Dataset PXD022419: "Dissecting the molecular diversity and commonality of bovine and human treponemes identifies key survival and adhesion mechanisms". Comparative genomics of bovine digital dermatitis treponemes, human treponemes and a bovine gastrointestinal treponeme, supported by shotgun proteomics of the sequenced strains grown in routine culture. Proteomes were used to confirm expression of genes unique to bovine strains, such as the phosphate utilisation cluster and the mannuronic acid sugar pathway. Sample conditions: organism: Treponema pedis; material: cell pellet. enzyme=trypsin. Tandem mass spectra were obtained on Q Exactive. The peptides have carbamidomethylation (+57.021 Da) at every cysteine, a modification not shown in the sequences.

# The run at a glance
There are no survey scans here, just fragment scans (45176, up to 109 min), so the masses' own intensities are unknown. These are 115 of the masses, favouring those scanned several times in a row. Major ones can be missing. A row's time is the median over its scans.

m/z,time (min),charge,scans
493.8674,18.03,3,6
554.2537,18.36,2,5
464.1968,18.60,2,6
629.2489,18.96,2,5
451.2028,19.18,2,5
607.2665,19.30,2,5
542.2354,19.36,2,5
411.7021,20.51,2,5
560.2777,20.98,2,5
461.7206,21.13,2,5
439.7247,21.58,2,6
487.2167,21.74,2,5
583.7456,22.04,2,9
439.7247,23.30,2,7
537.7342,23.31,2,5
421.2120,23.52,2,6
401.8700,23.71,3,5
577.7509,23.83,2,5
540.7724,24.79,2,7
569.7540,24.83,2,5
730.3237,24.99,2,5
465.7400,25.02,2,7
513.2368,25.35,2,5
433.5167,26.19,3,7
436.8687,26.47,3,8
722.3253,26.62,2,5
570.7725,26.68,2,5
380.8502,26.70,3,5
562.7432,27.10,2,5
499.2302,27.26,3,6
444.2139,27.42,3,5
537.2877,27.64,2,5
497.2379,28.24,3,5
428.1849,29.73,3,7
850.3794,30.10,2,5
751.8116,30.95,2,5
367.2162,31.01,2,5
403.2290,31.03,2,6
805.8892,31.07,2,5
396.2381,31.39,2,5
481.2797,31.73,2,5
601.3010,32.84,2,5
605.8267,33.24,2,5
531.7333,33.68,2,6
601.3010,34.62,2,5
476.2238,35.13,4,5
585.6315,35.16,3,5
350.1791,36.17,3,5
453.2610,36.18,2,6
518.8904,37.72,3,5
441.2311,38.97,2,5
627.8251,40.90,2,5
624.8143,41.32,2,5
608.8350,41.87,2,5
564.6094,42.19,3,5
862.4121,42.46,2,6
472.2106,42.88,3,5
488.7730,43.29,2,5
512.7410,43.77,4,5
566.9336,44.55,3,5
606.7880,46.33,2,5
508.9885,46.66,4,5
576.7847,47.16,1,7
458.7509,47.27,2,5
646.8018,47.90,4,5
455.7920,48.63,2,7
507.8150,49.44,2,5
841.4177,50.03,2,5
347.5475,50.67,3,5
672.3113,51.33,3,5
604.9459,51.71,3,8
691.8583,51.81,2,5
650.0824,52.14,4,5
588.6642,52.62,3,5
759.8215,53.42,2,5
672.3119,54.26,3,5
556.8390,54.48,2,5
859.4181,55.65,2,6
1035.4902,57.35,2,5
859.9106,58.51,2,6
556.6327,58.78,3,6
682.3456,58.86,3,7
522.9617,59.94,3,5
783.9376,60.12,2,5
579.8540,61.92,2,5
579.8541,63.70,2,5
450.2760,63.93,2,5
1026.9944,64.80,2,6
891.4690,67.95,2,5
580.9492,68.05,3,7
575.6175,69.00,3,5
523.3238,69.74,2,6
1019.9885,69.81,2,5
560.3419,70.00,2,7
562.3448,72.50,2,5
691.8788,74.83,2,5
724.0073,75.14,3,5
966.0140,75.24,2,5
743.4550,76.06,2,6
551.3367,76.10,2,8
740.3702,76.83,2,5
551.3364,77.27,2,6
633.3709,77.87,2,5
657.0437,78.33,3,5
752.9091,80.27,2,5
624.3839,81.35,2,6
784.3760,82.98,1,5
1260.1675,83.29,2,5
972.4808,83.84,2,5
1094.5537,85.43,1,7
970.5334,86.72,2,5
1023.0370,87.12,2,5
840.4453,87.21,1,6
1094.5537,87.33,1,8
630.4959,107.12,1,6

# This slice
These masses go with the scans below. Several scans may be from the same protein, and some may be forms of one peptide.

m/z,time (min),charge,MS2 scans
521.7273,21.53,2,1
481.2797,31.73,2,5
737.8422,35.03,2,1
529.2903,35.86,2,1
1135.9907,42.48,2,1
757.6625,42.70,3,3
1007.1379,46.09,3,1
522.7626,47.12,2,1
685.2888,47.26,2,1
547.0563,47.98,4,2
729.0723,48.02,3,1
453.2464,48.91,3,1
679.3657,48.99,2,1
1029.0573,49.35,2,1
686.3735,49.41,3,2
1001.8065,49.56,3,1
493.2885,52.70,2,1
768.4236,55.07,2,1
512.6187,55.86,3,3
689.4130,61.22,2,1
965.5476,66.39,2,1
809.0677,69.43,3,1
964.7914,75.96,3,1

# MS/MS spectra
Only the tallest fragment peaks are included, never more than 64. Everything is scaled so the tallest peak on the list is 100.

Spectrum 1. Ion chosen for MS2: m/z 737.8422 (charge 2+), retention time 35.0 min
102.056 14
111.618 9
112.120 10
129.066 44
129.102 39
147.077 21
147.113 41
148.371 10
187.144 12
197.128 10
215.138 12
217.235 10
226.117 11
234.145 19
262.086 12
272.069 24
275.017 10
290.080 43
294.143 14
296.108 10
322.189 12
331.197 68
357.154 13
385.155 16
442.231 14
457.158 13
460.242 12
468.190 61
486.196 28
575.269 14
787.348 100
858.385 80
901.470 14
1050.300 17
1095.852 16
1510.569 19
Peak assignments: 787.348 y7, 858.385 y8, 331.197 y3, 290.080 b2, 147.113 y1, 129.102 y1-H2O, 486.196 b4-H2O, 272.069 b2-H2O, 234.145 y2, 385.155 b3-H2O, 442.231 y4-H2O, 575.269 y5, 102.056 a1, 457.158 int PDDE, 460.242 y4, 262.086 a2, 187.144 int LT-CO, 215.138 int LT, 197.128 int LT-H2O
Best hit: ECLTIAPDDEPSK (very strong)
Protein: Adenylate/guanylate cyclase catalytic (TPE_1197, S5ZM77, Treponema pedis)

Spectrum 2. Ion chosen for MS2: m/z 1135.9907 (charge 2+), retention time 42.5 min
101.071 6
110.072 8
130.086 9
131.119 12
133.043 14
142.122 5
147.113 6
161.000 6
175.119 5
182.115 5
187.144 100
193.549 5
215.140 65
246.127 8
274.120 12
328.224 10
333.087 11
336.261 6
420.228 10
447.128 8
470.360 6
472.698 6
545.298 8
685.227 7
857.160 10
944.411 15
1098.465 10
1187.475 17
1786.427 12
Peak assignments: 187.144 a2, 215.140 b2, 944.411 y7, 133.043 imm C(cam), 274.120 int IC, 333.087 int CGD, 328.224 b3, 420.228 y3, 130.086 y1-NH3, 447.128 int CGDN, 246.127 int IC-CO, 110.072 imm H, 147.113 y1
Best hit: TIICGDNYFNEHEEECIK (strong)
Protein: Glycine reductase complex selenoprotein GrdB2 (TPE_2133, S5ZPS2, Treponema pedis)

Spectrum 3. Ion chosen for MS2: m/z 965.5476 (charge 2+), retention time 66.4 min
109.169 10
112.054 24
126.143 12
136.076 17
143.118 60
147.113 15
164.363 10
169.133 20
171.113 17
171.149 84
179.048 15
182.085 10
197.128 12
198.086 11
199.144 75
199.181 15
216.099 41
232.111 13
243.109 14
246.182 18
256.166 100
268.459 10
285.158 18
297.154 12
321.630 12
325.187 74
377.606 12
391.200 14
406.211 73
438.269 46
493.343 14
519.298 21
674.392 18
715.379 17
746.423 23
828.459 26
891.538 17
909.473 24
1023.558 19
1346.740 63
Peak assignments: 256.166 b3, 171.149 a2, 199.144 b2, 325.187 int PVQ, 406.211 y3, 1346.740 y11, 143.118 int GI-CO, 438.269 int PVQL, 216.099 int NT, 909.473 y7, 746.423 y6, 519.298 y4, 169.133 int PV-CO, 246.182 y2, 285.158 int GIN, 136.076 imm Y, 171.113 int GI, 715.379 int PVQLYN, 147.113 y1, 391.200 int LYN, 197.128 int PV, 198.086 int NT-H2O
Best hit: VVGINTPVQLYNIICVK (very strong)
Protein: Adenylate/guanylate cyclase catalytic (TPE_1197, S5ZM77, Treponema pedis)

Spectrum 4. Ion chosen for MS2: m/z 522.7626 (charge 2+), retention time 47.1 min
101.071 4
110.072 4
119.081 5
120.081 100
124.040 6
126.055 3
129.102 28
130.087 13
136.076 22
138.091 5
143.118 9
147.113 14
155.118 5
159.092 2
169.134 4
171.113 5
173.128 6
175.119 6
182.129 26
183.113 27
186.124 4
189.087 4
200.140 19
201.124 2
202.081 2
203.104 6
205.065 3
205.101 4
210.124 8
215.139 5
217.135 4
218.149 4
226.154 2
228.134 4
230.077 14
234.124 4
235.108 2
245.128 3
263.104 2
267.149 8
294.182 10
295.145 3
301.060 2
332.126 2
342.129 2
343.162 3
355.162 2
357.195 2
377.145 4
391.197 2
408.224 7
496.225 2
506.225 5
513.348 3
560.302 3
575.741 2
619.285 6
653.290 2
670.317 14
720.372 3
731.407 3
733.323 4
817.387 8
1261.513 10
Peak assignments: 120.081 imm F, 129.102 y1-H2O, 200.140 a2, 670.317 y5, 147.113 y1, 230.077 int DN, 130.087 y1-NH3, 294.182 y2, 817.387 y6, 267.149 int FF-CO, 210.124 b2-H2O, 408.224 y3, 619.285 b5-H2O, 506.225 y4-NH3, 228.134 b2, 733.323 b6-H2O, 377.145 int FDN, 101.071 a1, 295.145 int FF, 202.081 int DN-CO, 263.104 int FD, 235.108 int FD-CO, 357.195 b3-H2O, 391.197 y3-NH3, 653.290 y5-NH3
Best hit: QVFFDNFK (very strong)
Protein: Adenylate/guanylate cyclase catalytic (TPE_1197, S5ZM77, Treponema pedis)

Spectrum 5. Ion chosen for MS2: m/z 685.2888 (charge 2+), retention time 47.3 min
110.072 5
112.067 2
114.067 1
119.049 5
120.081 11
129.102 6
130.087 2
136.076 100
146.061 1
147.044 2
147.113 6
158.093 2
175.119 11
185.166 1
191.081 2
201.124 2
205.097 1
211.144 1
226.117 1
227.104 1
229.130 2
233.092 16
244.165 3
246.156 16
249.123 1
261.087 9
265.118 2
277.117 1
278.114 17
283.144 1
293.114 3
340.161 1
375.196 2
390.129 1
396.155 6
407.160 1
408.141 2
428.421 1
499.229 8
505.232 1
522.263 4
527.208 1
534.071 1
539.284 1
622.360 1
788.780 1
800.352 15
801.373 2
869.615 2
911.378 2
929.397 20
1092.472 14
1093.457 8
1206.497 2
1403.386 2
Peak assignments: 136.076 imm Y, 929.397 y7, 278.114 b2, 246.156 y2, 800.352 y6, 1092.472 y8, 175.119 y1, 120.081 imm F, 261.087 b2-NH3, 522.263 y4, 293.114 int YE, 911.378 y7-H2O, 408.141 int YED, 265.118 int YE-CO, 158.093 y1-NH3, 375.196 y3, 1206.497 y9, 229.130 y2-NH3, 249.123 int FE-CO, 505.232 y4-NH3, 277.117 int FE, 390.129 int YED-H2O
Best hit: YNYEDYFEAR (very strong)
Protein: Adenylate/guanylate cyclase catalytic (TPE_1197, S5ZM77, Treponema pedis)

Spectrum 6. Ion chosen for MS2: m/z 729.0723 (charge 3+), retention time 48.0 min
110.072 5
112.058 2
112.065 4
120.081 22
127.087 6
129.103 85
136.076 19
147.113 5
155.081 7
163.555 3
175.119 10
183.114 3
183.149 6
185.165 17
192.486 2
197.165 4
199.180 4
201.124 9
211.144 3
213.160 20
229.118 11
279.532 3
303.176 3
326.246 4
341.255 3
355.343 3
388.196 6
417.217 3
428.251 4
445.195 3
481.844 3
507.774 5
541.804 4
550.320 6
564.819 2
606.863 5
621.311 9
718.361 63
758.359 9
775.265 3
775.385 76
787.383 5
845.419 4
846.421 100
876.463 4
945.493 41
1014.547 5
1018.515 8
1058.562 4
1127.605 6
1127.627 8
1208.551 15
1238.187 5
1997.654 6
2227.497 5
Peak assignments: 846.421 y9, 775.385 y8, 718.361 y7, 945.493 y10, 120.081 imm F, 213.160 int VL, 185.165 int VL-CO, 229.118 int DL, 175.119 y1, 758.359 y8-NH3, 621.311 y6, 201.124 int DL-CO, 1127.627 b10, 155.081 int GP, 127.087 int GP-CO, 388.196 y8^2+, 1014.547 b9, 507.774 b9^2+, 428.251 int KADL, 1058.562 y11, 326.246 int LLV, 341.255 b3, 417.217 y4, 303.176 y3, 211.144 b2-NH3
Best hit: KVLEETKADLLVAGPGFNAGR (very strong)
Protein: Glycine reductase complex selenoprotein GrdB2 (TPE_2133, S5ZPS2, Treponema pedis)

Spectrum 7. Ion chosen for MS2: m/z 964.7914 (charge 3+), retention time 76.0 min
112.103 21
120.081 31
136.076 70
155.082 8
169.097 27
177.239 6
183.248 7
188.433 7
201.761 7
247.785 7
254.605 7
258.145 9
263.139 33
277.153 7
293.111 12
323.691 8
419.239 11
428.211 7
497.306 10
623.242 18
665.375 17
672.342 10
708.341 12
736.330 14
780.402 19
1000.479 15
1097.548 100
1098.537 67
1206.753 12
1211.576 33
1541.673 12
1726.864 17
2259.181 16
Peak assignments: 1097.548 y9, 136.076 imm Y, 263.139 y2, 1211.576 y10, 120.081 imm F, 169.097 int PA, 780.402 y6, 623.242 b6, 665.375 y5, 1000.479 y8, 736.330 b7, 708.341 a7, 293.111 int YE, 419.239 y3, 258.145 int AVS, 155.082 int PG, 277.153 int LY
Best hit: AAFEM(ox)GIPAVSGLYEENPGYDVFRPF (strong)
Protein: Glycine reductase complex selenoprotein GrdB2 (TPE_2133, S5ZPS2, Treponema pedis)

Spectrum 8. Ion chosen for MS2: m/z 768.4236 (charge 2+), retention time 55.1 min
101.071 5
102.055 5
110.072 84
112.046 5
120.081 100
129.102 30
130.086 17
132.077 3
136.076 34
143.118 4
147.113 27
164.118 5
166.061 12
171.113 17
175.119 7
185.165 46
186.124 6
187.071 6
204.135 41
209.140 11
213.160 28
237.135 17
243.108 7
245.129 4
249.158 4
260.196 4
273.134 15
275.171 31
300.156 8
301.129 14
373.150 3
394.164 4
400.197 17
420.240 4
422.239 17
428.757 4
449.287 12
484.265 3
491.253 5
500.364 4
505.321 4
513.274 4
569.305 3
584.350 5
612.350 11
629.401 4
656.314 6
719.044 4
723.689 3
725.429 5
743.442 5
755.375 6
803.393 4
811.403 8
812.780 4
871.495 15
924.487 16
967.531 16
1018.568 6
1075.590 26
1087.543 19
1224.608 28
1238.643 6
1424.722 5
Peak assignments: 120.081 imm F, 110.072 imm H, 185.165 a2, 204.135 y2, 136.076 imm Y, 275.171 y3, 129.102 y1-H2O, 1224.608 y10, 213.160 b2, 147.113 y1, 1087.543 y9, 400.197 int VHY, 237.135 int VH, 130.086 y1-NH3, 422.239 y4, 967.531 b8, 924.487 y8, 273.134 int HY-CO, 301.129 int HY, 449.287 b4, 612.350 b5, 209.140 int VH-CO, 811.403 y7, 243.108 int NQ, 186.124 y2-H2O, 584.350 a5, 725.429 b6, 101.071 imm Q, 420.240 b7^2+, 484.265 b8^2+, 569.305 y5
Best hit: VIVHYLNQFFAGK (very strong)
Protein: Glycine reductase complex selenoprotein GrdB2 (TPE_2133, S5ZPS2, Treponema pedis)

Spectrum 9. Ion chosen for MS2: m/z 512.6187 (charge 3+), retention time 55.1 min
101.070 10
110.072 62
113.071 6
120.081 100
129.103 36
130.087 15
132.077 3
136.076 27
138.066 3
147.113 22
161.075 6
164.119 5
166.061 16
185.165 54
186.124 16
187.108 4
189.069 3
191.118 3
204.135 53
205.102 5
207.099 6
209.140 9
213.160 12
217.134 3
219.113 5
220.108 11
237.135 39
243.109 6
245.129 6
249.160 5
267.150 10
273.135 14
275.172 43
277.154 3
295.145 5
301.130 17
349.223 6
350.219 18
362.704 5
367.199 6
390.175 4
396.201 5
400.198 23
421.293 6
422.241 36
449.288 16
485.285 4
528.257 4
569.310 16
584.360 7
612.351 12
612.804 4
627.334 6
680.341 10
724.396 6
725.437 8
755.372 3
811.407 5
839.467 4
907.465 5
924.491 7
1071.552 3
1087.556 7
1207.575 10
The same neutral mass as scan 8, in a different charge state and at about the same time. The peaks in common include scan 8's y1, y2, y3, y4, y5, y7, y8 and y9.
Peak assignments: 120.081 imm F, 110.072 imm H, 185.165 a2, 204.135 y2, 275.172 y3, 237.135 int VH, 422.241 y4, 129.103 y1-H2O, 136.076 imm Y, 400.198 int VHY, 147.113 y1, 350.219 int IVH, 301.130 int HY, 569.310 y5, 449.288 b4, 186.124 y2-H2O, 130.087 y1-NH3, 273.135 int HY-CO, 213.160 b2, 612.351 b5, 101.070 imm Q, 267.150 int FF-CO, 680.341 y6-NH3, 209.140 int VH-CO, 725.437 b6, 584.360 a5, 1087.556 y9, 924.491 y8, 421.293 a4, 243.109 int NQ, 907.465 y8-NH3, 295.145 int FF, 219.113 int FA, 249.160 int YL-CO, 811.407 y7, 528.257 int HYLN, 390.175 int NQF, 187.108 y2-NH3, 191.118 int FA-CO, 277.154 int YL
Best hit: VIVHYLNQFFAGK (very strong)
Protein: Glycine reductase complex selenoprotein GrdB2 (TPE_2133, S5ZPS2, Treponema pedis)

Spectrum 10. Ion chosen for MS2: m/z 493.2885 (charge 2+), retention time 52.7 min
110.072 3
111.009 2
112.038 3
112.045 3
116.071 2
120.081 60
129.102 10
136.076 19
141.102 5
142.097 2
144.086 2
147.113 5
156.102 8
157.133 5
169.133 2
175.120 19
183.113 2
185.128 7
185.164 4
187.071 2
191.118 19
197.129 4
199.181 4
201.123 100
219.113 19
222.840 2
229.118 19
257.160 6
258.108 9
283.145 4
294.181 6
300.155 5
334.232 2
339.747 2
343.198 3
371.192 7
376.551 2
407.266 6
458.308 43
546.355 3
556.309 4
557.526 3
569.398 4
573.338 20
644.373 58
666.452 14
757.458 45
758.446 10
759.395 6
Peak assignments: 201.123 a2, 644.373 y6, 757.458 y7, 458.308 y4, 573.338 y5, 229.118 b2, 175.120 y1, 258.108 int ADA, 371.192 int IADA, 185.128 int IA, 257.160 y2-NH3, 300.155 int IAD, 157.133 int IA-CO, 556.309 y5-NH3, 187.071 int AD
Best hit: DIIADALVR (very strong)
Protein: Adenylate/guanylate cyclase catalytic (TPE_1197, S5ZM77, Treponema pedis)

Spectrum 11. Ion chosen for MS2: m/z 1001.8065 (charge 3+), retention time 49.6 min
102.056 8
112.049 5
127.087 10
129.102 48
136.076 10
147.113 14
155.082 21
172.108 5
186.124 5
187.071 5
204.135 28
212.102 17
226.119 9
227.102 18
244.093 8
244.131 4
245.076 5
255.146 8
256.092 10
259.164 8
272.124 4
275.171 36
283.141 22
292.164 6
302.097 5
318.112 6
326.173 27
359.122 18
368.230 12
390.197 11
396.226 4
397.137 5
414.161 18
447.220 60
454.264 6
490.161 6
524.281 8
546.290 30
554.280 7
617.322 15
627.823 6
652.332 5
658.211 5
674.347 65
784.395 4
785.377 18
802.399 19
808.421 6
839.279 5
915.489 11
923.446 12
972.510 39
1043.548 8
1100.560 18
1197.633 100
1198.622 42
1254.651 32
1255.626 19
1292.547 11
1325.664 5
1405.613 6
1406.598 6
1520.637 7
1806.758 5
Peak assignments: 1197.633 y14, 674.347 y8, 447.220 y5, 129.102 y1-H2O, 972.510 y11, 275.171 y3, 1254.651 y15, 546.290 y6, 204.135 y2, 326.173 int PEV, 283.141 int AGPG, 155.082 int GP, 802.399 y9, 1100.560 y13, 227.102 int PE, 785.377 y9-NH3, 359.122 b4, 212.102 int GPG, 617.322 y7, 147.113 y1, 390.197 y4, 1292.547 b12, 915.489 y10, 136.076 imm Y, 127.087 int GP-CO, 226.119 int AGP, 524.281 int PGAGLQ, 102.056 imm E, 1043.548 y12, 244.093 b3, 554.280 int PEVID, 1520.637 b14, 490.161 b5, 292.164 int YK, 318.112 int DMA, 627.823 y15^2+, 454.264 int KPEV, 1405.613 b13, 302.097 int GED, 658.211 b7-H2O, 1325.664 y16, 1806.758 b18, 245.076 int ED, 186.124 y2-H2O, 187.071 int GE, 839.279 b8, 784.395 y9-H2O, 396.226 int PGAGL, 272.124 int VGD
Best hit: GGEDMADYKPEVIDGTAGPGAGLQGAVGDAGK (very strong)
Protein: Glycine reductase complex selenoprotein GrdB2 (TPE_2133, S5ZPS2, Treponema pedis)

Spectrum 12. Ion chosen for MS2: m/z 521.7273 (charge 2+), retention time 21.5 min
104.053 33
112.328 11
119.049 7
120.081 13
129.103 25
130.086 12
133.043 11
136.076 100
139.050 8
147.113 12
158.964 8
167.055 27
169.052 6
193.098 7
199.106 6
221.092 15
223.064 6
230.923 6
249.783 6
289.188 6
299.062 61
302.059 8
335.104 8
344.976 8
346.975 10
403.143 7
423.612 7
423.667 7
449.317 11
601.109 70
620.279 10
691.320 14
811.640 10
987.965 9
Peak assignments: 136.076 imm Y, 104.053 imm M, 129.103 y1-H2O, 221.092 b2, 691.320 y7, 147.113 y1, 130.086 y1-NH3, 133.043 imm C(cam), 620.279 y6, 193.098 a2, 403.143 int ACGN, 289.188 y3
Best hit: YGMACGNAAK (very strong)
Protein: Glycine reductase complex selenoprotein GrdB2 (TPE_2133, S5ZPS2, Treponema pedis)

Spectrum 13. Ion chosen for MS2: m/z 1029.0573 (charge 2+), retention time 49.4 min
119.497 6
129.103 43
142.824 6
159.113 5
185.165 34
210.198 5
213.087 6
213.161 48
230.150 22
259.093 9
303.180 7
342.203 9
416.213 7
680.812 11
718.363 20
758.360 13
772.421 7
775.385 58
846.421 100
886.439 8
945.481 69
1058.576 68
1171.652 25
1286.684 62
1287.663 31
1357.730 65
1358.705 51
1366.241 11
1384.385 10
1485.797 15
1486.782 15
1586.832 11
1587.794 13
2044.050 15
Relative to scan 6, the neutral mass is about 128.10 Da lighter. The peaks in common include that scan's y3, y7, y8, y9, y10 and y11. Shifted by that mass: that scan's b3 to 213.161 (b2 here), b9 to 886.439 (b8 here).
Peak assignments: 846.421 y9, 945.481 y10, 1058.576 y11, 1357.730 y14, 1286.684 y13, 775.385 y8, 213.161 b2, 185.165 a2, 1171.652 y12, 230.150 int TK, 718.363 y7, 1485.797 y15, 758.360 y8-NH3, 259.093 int EE, 342.203 b3, 886.439 b8, 416.213 int TKAD, 303.180 y3
Best hit: VLEETKADLLVAGPGFNAGR (very strong)
Protein: Glycine reductase complex selenoprotein GrdB2 (TPE_2133, S5ZPS2, Treponema pedis)

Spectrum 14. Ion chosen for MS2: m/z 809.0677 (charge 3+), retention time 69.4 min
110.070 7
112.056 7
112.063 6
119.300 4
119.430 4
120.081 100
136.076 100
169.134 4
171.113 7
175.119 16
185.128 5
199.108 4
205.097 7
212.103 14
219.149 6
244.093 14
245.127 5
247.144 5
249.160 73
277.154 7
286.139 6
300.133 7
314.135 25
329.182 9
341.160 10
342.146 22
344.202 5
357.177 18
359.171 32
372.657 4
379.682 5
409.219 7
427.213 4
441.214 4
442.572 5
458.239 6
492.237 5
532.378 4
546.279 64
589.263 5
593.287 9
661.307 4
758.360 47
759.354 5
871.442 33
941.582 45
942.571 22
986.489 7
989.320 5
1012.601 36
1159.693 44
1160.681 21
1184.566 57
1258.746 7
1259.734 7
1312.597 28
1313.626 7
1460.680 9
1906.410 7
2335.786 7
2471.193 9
Peak assignments: 120.081 imm F, 136.076 imm Y, 249.160 a2, 546.279 y4, 1184.566 y10, 758.360 y6, 871.442 y7, 314.135 int PTD, 357.177 int IGDA, 175.119 y1, 244.093 int GDA, 277.154 b2, 171.113 int IG, 409.219 y3, 110.070 imm H, 205.097 int FG, 286.139 int IGD, 185.128 int AI, 379.682 y6^2+, 661.307 y5, 199.108 int PT
Best hit: YIGDAIVSFFGAPTDLPDHAYR (strong)
Protein: Adenylate/guanylate cyclase catalytic (TPE_1197, S5ZM77, Treponema pedis)

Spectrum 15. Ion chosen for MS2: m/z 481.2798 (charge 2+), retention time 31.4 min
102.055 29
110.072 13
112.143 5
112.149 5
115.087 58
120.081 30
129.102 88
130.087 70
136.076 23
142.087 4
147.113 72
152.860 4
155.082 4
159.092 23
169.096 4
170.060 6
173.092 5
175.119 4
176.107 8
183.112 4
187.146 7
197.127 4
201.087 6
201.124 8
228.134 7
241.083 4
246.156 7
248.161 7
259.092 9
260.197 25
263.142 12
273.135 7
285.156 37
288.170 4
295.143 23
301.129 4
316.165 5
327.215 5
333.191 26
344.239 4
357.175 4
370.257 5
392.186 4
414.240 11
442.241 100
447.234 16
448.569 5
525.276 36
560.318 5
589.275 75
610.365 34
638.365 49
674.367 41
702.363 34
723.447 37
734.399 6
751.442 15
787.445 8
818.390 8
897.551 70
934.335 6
Peak assignments: 442.241 b4, 129.102 y1-H2O, 589.275 b5, 147.113 y1, 130.087 y1-NH3, 638.365 b6-CH4SO, 674.367 a6, 525.276 b5-CH4SO, 702.363 b6, 260.197 y2, 295.143 b5^2+, 751.442 b7-CH4SO, 787.445 y7-H2O, 327.215 b3
Best hit: RAVDM(ox)LLK (strong)
Protein: Glycine reductase complex selenoprotein GrdB2 (TPE_2133, S5ZPS2, Treponema pedis)

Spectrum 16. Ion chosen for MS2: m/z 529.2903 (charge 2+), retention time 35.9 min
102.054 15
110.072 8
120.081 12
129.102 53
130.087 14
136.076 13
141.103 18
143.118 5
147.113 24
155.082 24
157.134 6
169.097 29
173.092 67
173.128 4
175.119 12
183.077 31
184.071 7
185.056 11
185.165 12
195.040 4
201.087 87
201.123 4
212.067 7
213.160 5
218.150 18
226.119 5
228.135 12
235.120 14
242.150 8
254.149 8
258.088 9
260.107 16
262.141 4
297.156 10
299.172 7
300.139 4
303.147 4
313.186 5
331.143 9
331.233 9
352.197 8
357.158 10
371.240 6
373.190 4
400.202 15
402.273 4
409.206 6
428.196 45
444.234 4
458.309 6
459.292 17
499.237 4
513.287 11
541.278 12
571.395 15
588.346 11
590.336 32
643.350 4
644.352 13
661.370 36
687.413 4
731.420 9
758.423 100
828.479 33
Peak assignments: 758.423 y8, 201.087 b2, 173.092 a2, 129.102 y1-H2O, 428.196 int PAMGA, 661.370 y7, 590.336 y6, 183.077 b2-H2O, 169.097 int PA, 147.113 y1, 218.150 y2, 141.103 int PA-CO, 459.292 y5, 260.107 int AMG, 102.054 a1, 130.087 y1-NH3, 541.278 int PAMGAI, 357.158 int PAMG, 331.233 y3, 331.143 int AMGA, 242.150 int GAI, 313.186 int GAIA, 300.139 int PAM, 402.273 y4, 373.190 int MGAI, 201.123 y2-NH3
Best hit: EAVPAMGAIAK (very strong)
Protein: Glycine reductase complex selenoprotein GrdB2 (TPE_2133, S5ZPS2, Treponema pedis)

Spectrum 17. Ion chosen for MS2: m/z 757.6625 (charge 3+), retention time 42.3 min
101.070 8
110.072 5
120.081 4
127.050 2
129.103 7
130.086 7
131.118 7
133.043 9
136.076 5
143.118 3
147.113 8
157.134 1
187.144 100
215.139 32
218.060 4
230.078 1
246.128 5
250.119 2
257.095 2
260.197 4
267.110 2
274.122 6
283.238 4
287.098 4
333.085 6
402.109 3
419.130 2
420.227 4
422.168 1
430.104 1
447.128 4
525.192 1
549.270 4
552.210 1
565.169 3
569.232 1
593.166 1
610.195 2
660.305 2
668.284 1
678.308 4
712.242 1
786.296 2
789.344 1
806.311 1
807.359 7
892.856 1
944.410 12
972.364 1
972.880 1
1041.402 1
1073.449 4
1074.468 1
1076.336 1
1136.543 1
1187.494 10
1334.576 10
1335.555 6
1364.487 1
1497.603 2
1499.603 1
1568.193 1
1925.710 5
Same neutral mass as scan 2, at another charge and at about the same time. Recurring here: that scan's b2, y1, y3 and y7.
Peak assignments: 187.144 a2, 215.139 b2, 944.410 y7, 1334.576 y10, 1187.494 y9, 133.043 imm C(cam), 147.113 y1, 807.359 y6, 129.103 y1-H2O, 130.086 y1-NH3, 333.085 int CGD, 274.122 int IC, 246.128 int IC-CO, 110.072 imm H, 136.076 imm Y, 1925.710 y15-H2O, 218.060 int CG, 420.227 y3, 260.197 y2, 678.308 y5, 1073.449 y8, 549.270 y4, 447.128 int CGDN, 287.098 int GDN, 120.081 imm F, 267.110 int EH, 660.305 b6, 1497.603 y11, 789.344 y6-H2O, 525.192 int EHEE, 230.078 int DN, 972.364 y15^2+
Best hit: TIICGDNYFNEHEEECIK (very strong)
Protein: Glycine reductase complex selenoprotein GrdB2 (TPE_2133, S5ZPS2, Treponema pedis)

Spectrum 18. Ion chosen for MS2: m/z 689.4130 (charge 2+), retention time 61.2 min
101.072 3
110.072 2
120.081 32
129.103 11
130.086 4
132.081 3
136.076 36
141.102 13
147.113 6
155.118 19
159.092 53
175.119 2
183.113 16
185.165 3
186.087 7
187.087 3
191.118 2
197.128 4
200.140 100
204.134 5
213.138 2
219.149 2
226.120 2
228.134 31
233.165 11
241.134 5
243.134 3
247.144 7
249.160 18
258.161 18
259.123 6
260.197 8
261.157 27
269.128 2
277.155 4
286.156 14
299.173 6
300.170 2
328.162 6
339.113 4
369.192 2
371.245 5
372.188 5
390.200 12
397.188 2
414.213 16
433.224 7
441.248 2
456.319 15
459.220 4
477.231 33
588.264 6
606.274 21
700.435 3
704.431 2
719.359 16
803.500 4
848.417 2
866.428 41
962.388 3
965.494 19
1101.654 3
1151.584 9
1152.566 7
Peak assignments: 136.076 imm Y, 120.081 imm F, 249.160 a2, 456.319 y4, 129.103 y1-H2O, 260.197 y2, 147.113 y1, 277.155 b2, 130.086 y1-NH3, 803.500 y7, 101.072 imm Q, 1101.654 y10, 704.431 y6
Best hit: YIGQLVFTPVLK (very strong)
Protein: Adenylate/guanylate cyclase catalytic (TPE_1197, S5ZM77, Treponema pedis)
Further peaks fit a co-eluting peptide: NIWVFIESEGGK (2+), giving 204.134 y2, 228.134 b2, 261.157 y3, 390.200 y4, 414.213 b3, 477.231 y5, 606.274 y6, 719.359 y7, 866.428 y8, 965.494 y9

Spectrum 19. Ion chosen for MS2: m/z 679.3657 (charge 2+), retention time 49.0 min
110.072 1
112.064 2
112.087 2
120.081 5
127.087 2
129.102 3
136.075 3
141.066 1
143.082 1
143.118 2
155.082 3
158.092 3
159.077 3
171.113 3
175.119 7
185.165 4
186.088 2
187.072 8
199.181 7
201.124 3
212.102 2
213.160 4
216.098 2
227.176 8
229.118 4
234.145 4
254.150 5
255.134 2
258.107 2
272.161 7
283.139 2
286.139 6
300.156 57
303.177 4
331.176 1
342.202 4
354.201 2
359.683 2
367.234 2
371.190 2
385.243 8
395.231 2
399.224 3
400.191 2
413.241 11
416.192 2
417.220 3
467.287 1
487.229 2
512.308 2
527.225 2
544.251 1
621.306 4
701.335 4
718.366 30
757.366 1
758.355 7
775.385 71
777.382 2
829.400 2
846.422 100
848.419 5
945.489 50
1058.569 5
Relative to scan 13, the neutral mass is about 699.38 Da lighter. Recurring here: scan 13's y3, y7, y8, y9, y10 and y11.
Peak assignments: 846.422 y9, 775.385 y8, 300.156 b3, 945.489 y10, 718.366 y7, 413.241 b4, 187.072 b2, 227.176 int LL, 385.243 a4, 175.119 y1, 272.161 a3, 199.181 int LL-CO, 758.355 y8-NH3, 120.081 imm F, 1058.569 y11, 185.165 int LV-CO, 621.306 y6, 213.160 int LV, 701.335 y7-NH3, 342.202 int DLL, 303.177 y3, 229.118 int DL, 155.082 int GP, 158.092 y1-NH3, 201.124 int DL-CO, 159.077 a2, 171.113 int VA, 417.220 y4, 400.191 y4-NH3, 829.400 y9-NH3, 487.229 int PGFNA, 416.192 int PGFN, 359.683 y7^2+, 186.088 int NA, 212.102 int GPG, 127.087 int GP-CO, 143.118 int VA-CO, 395.231 b4-H2O, 283.139 int AGPG, 112.087 imm R-NH3, 512.308 b5, 544.251 int PGFNAG
Best hit: ADLLVAGPGFNAGR (very strong)
Protein: Glycine reductase complex selenoprotein GrdB2 (TPE_2133, S5ZPS2, Treponema pedis)

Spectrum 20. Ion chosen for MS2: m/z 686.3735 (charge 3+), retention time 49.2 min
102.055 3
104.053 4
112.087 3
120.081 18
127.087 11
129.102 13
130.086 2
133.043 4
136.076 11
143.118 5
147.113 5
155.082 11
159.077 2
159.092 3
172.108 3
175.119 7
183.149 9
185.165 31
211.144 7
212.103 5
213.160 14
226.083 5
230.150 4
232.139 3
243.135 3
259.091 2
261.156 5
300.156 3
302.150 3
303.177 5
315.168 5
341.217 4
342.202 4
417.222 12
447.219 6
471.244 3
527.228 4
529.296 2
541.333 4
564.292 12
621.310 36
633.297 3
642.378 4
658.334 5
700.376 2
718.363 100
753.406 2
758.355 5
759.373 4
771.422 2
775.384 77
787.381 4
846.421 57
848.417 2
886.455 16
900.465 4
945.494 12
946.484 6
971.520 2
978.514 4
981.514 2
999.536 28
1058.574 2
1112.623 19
Same neutral mass as scan 13, at another charge and at about the same time. Shared peaks include scan 13's b3, b8, y3, y7, y8, y9, y10 and y11.
Peak assignments: 718.363 y7, 775.384 y8, 846.421 y9, 621.310 y6, 185.165 a2, 999.536 b9, 1112.623 b10, 120.081 imm F, 886.455 b8, 213.160 b2, 417.222 y4, 945.494 y10, 564.292 y5, 155.082 int GP, 127.087 int GP-CO, 175.119 y1, 758.355 y8-NH3, 315.168 int KAD, 303.177 y3, 212.103 int GPG, 341.217 int LVAG, 230.150 int TK, 342.202 b3, 102.055 imm E, 232.139 y2, 112.087 imm R-NH3, 302.150 int PGF, 471.244 b4, 243.135 int LE, 300.156 int ADL, 753.406 b7-H2O, 259.091 int EE, 771.422 b7, 1058.574 y11, 700.376 b6, 981.514 b9-H2O
Best hit: VLEETKADLLVAGPGFNAGR (very strong)
Protein: Glycine reductase complex selenoprotein GrdB2 (TPE_2133, S5ZPS2, Treponema pedis)

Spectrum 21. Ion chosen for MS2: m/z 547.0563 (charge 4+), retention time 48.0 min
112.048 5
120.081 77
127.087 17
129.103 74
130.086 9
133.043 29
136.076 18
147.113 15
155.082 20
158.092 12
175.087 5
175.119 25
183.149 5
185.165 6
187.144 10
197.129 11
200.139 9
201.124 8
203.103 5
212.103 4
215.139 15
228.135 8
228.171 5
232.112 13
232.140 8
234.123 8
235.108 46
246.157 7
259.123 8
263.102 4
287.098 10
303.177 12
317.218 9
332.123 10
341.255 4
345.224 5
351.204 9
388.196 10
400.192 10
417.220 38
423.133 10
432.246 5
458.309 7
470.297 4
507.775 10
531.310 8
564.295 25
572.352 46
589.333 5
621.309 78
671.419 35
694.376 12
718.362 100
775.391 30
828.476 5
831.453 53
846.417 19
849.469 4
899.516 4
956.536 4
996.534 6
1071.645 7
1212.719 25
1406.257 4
The same neutral mass as scan 6, in a different charge state and at about the same time. The peaks in common include that scan's y1, y3, y4, y6, y7, y8, y8^2+ and y9.
Peak assignments: 718.362 y7, 621.309 y6, 120.081 imm F, 417.220 y4, 775.391 y8, 175.119 y1, 155.082 int GP, 846.417 y9, 127.087 int GP-CO, 303.177 y3, 158.092 y1-NH3, 400.192 y4-NH3, 507.775 b9^2+, 388.196 y8^2+, 200.139 int KA, 232.140 y2, 228.135 int VAG, 996.534 b9-H2O, 828.476 b7, 228.171 b2, 212.103 int GPG, 341.255 b3, 899.516 b8, 470.297 b4
Best hit: KVLEETKADLLVAGPGFNAGR (very strong)
Protein: Glycine reductase complex selenoprotein GrdB2 (TPE_2133, S5ZPS2, Treponema pedis)

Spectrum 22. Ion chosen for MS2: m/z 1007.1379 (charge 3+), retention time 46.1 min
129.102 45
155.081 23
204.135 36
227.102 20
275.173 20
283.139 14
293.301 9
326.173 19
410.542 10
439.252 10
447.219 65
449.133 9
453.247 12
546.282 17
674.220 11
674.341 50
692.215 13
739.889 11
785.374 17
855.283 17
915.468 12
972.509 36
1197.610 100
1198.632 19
Against scan 11, the neutral mass is about 15.99 Da heavier. The peaks in common include that scan's y2, y3, y5, y6, y8, y11 and y14. Shifted by that mass: scan 11's b8 to 855.283.
Peak assignments: 1197.610 y14, 447.219 y5, 674.341 y8, 129.102 y1-H2O, 972.509 y11, 204.135 y2, 155.081 int GP, 227.102 int PE, 275.173 y3, 326.173 int PEV, 546.282 y6, 855.283 b8, 785.374 y9-NH3, 283.139 int AGPG, 692.215 b7, 674.220 b7-H2O, 439.252 int PEVI, 449.133 int GEDM(ox)
Best hit: GGEDM(ox)ADYKPEVIDGTAGPGAGLQGAVGDAGK (strong)
Protein: Glycine reductase complex selenoprotein GrdB2 (TPE_2133, S5ZPS2, Treponema pedis)

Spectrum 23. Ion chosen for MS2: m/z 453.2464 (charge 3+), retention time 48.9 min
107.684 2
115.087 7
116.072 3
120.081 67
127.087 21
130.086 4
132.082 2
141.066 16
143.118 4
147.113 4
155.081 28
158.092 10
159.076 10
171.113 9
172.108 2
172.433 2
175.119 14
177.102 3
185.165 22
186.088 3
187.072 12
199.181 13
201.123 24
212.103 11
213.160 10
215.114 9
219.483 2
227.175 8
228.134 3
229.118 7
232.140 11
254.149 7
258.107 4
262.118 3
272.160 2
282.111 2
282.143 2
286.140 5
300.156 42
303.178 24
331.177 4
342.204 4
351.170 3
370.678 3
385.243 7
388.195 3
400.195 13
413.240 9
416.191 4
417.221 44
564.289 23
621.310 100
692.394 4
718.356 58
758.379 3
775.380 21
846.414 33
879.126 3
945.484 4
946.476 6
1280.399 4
The same neutral mass as scan 19, in a different charge state and at about the same time. Recurring here: scan 19's y1, y3, y4, y6, y7, y8, y9 and y10.
Peak assignments: 621.310 y6, 120.081 imm F, 718.356 y7, 417.221 y4, 300.156 b3, 846.414 y9, 155.081 int GP, 201.123 int DL-CO, 303.178 y3, 564.289 y5, 185.165 int LV-CO, 127.087 int GP-CO, 775.380 y8, 175.119 y1, 199.181 int LL-CO, 400.195 y4-NH3, 187.072 b2, 212.103 int GPG, 232.140 y2, 158.092 y1-NH3, 213.160 int LV, 159.076 a2, 171.113 int VA, 413.240 b4, 215.114 y2-NH3, 227.175 int LL, 385.243 a4, 229.118 int DL, 143.118 int VA-CO, 945.484 y10, 342.204 int DLL, 416.191 int PGFN, 228.134 int VAG, 351.170 y7-NH3^2+, 262.118 int FN, 186.088 int NA, 388.195 y8^2+, 272.160 a3, 282.143 b3-H2O
Best hit: ADLLVAGPGFNAGR (very strong)
Protein: Glycine reductase complex selenoprotein GrdB2 (TPE_2133, S5ZPS2, Treponema pedis)

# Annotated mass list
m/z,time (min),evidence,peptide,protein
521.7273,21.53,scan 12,YGMACGNAAK,Glycine reductase complex selenoprotein GrdB2 (S5ZPS2)
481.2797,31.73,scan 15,RAVDM(ox)LLK,Glycine reductase complex selenoprotein GrdB2 (S5ZPS2)
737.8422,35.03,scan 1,ECLTIAPDDEPSK,Adenylate/guanylate cyclase catalytic (S5ZM77)
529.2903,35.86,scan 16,EAVPAMGAIAK,Glycine reductase complex selenoprotein GrdB2 (S5ZPS2)
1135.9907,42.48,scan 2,TIICGDNYFNEHEEECIK,Glycine reductase complex selenoprotein GrdB2 (S5ZPS2)
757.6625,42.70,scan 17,TIICGDNYFNEHEEECIK,Glycine reductase complex selenoprotein GrdB2 (S5ZPS2)
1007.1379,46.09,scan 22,GGEDM(ox)ADYKPEVIDGTAGPGAGLQGAVGDAGK,Glycine reductase complex selenoprotein GrdB2 (S5ZPS2)
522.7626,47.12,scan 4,QVFFDNFK,Adenylate/guanylate cyclase catalytic (S5ZM77)
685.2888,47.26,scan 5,YNYEDYFEAR,Adenylate/guanylate cyclase catalytic (S5ZM77)
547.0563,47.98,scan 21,KVLEETKADLLVAGPGFNAGR,Glycine reductase complex selenoprotein GrdB2 (S5ZPS2)
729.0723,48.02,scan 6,KVLEETKADLLVAGPGFNAGR,Glycine reductase complex selenoprotein GrdB2 (S5ZPS2)
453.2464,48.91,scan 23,ADLLVAGPGFNAGR,Glycine reductase complex selenoprotein GrdB2 (S5ZPS2)
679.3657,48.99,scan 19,ADLLVAGPGFNAGR,Glycine reductase complex selenoprotein GrdB2 (S5ZPS2)
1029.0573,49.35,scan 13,VLEETKADLLVAGPGFNAGR,Glycine reductase complex selenoprotein GrdB2 (S5ZPS2)
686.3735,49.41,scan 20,VLEETKADLLVAGPGFNAGR,Glycine reductase complex selenoprotein GrdB2 (S5ZPS2)
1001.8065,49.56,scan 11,GGEDMADYKPEVIDGTAGPGAGLQGAVGDAGK,Glycine reductase complex selenoprotein GrdB2 (S5ZPS2)
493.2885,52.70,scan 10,DIIADALVR,Adenylate/guanylate cyclase catalytic (S5ZM77)
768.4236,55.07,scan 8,VIVHYLNQFFAGK,Glycine reductase complex selenoprotein GrdB2 (S5ZPS2)
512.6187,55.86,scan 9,VIVHYLNQFFAGK,Glycine reductase complex selenoprotein GrdB2 (S5ZPS2)
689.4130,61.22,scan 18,YIGQLVFTPVLK,Adenylate/guanylate cyclase catalytic (S5ZM77)
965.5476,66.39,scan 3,VVGINTPVQLYNIICVK,Adenylate/guanylate cyclase catalytic (S5ZM77)
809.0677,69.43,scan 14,YIGDAIVSFFGAPTDLPDHAYR,Adenylate/guanylate cyclase catalytic (S5ZM77)
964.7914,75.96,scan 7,AAFEM(ox)GIPAVSGLYEENPGYDVFRPF,Glycine reductase complex selenoprotein GrdB2 (S5ZPS2)

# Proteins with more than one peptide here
- Scans 1, 3, 4, 5, 10, 14 and 18: 7 peptides of Adenylate/guanylate cyclase catalytic (TPE_1197, S5ZM77, Treponema pedis). These scans cover residues 83-91, 294-305, 432-449, 721-742, 843-859 and 894-906 of its 934 residues.
- Scans 2, 6, 7, 8, 9, 11, 12, 13, 15, 16, 17, 19, 20, 21, 22 and 23: 10 peptides of Glycine reductase complex selenoprotein GrdB2 (TPE_2133, S5ZPS2, Treponema pedis). These scans cover residues 4-48, 52-69, 73-129, 144-154 and 188-195 of its 347 residues.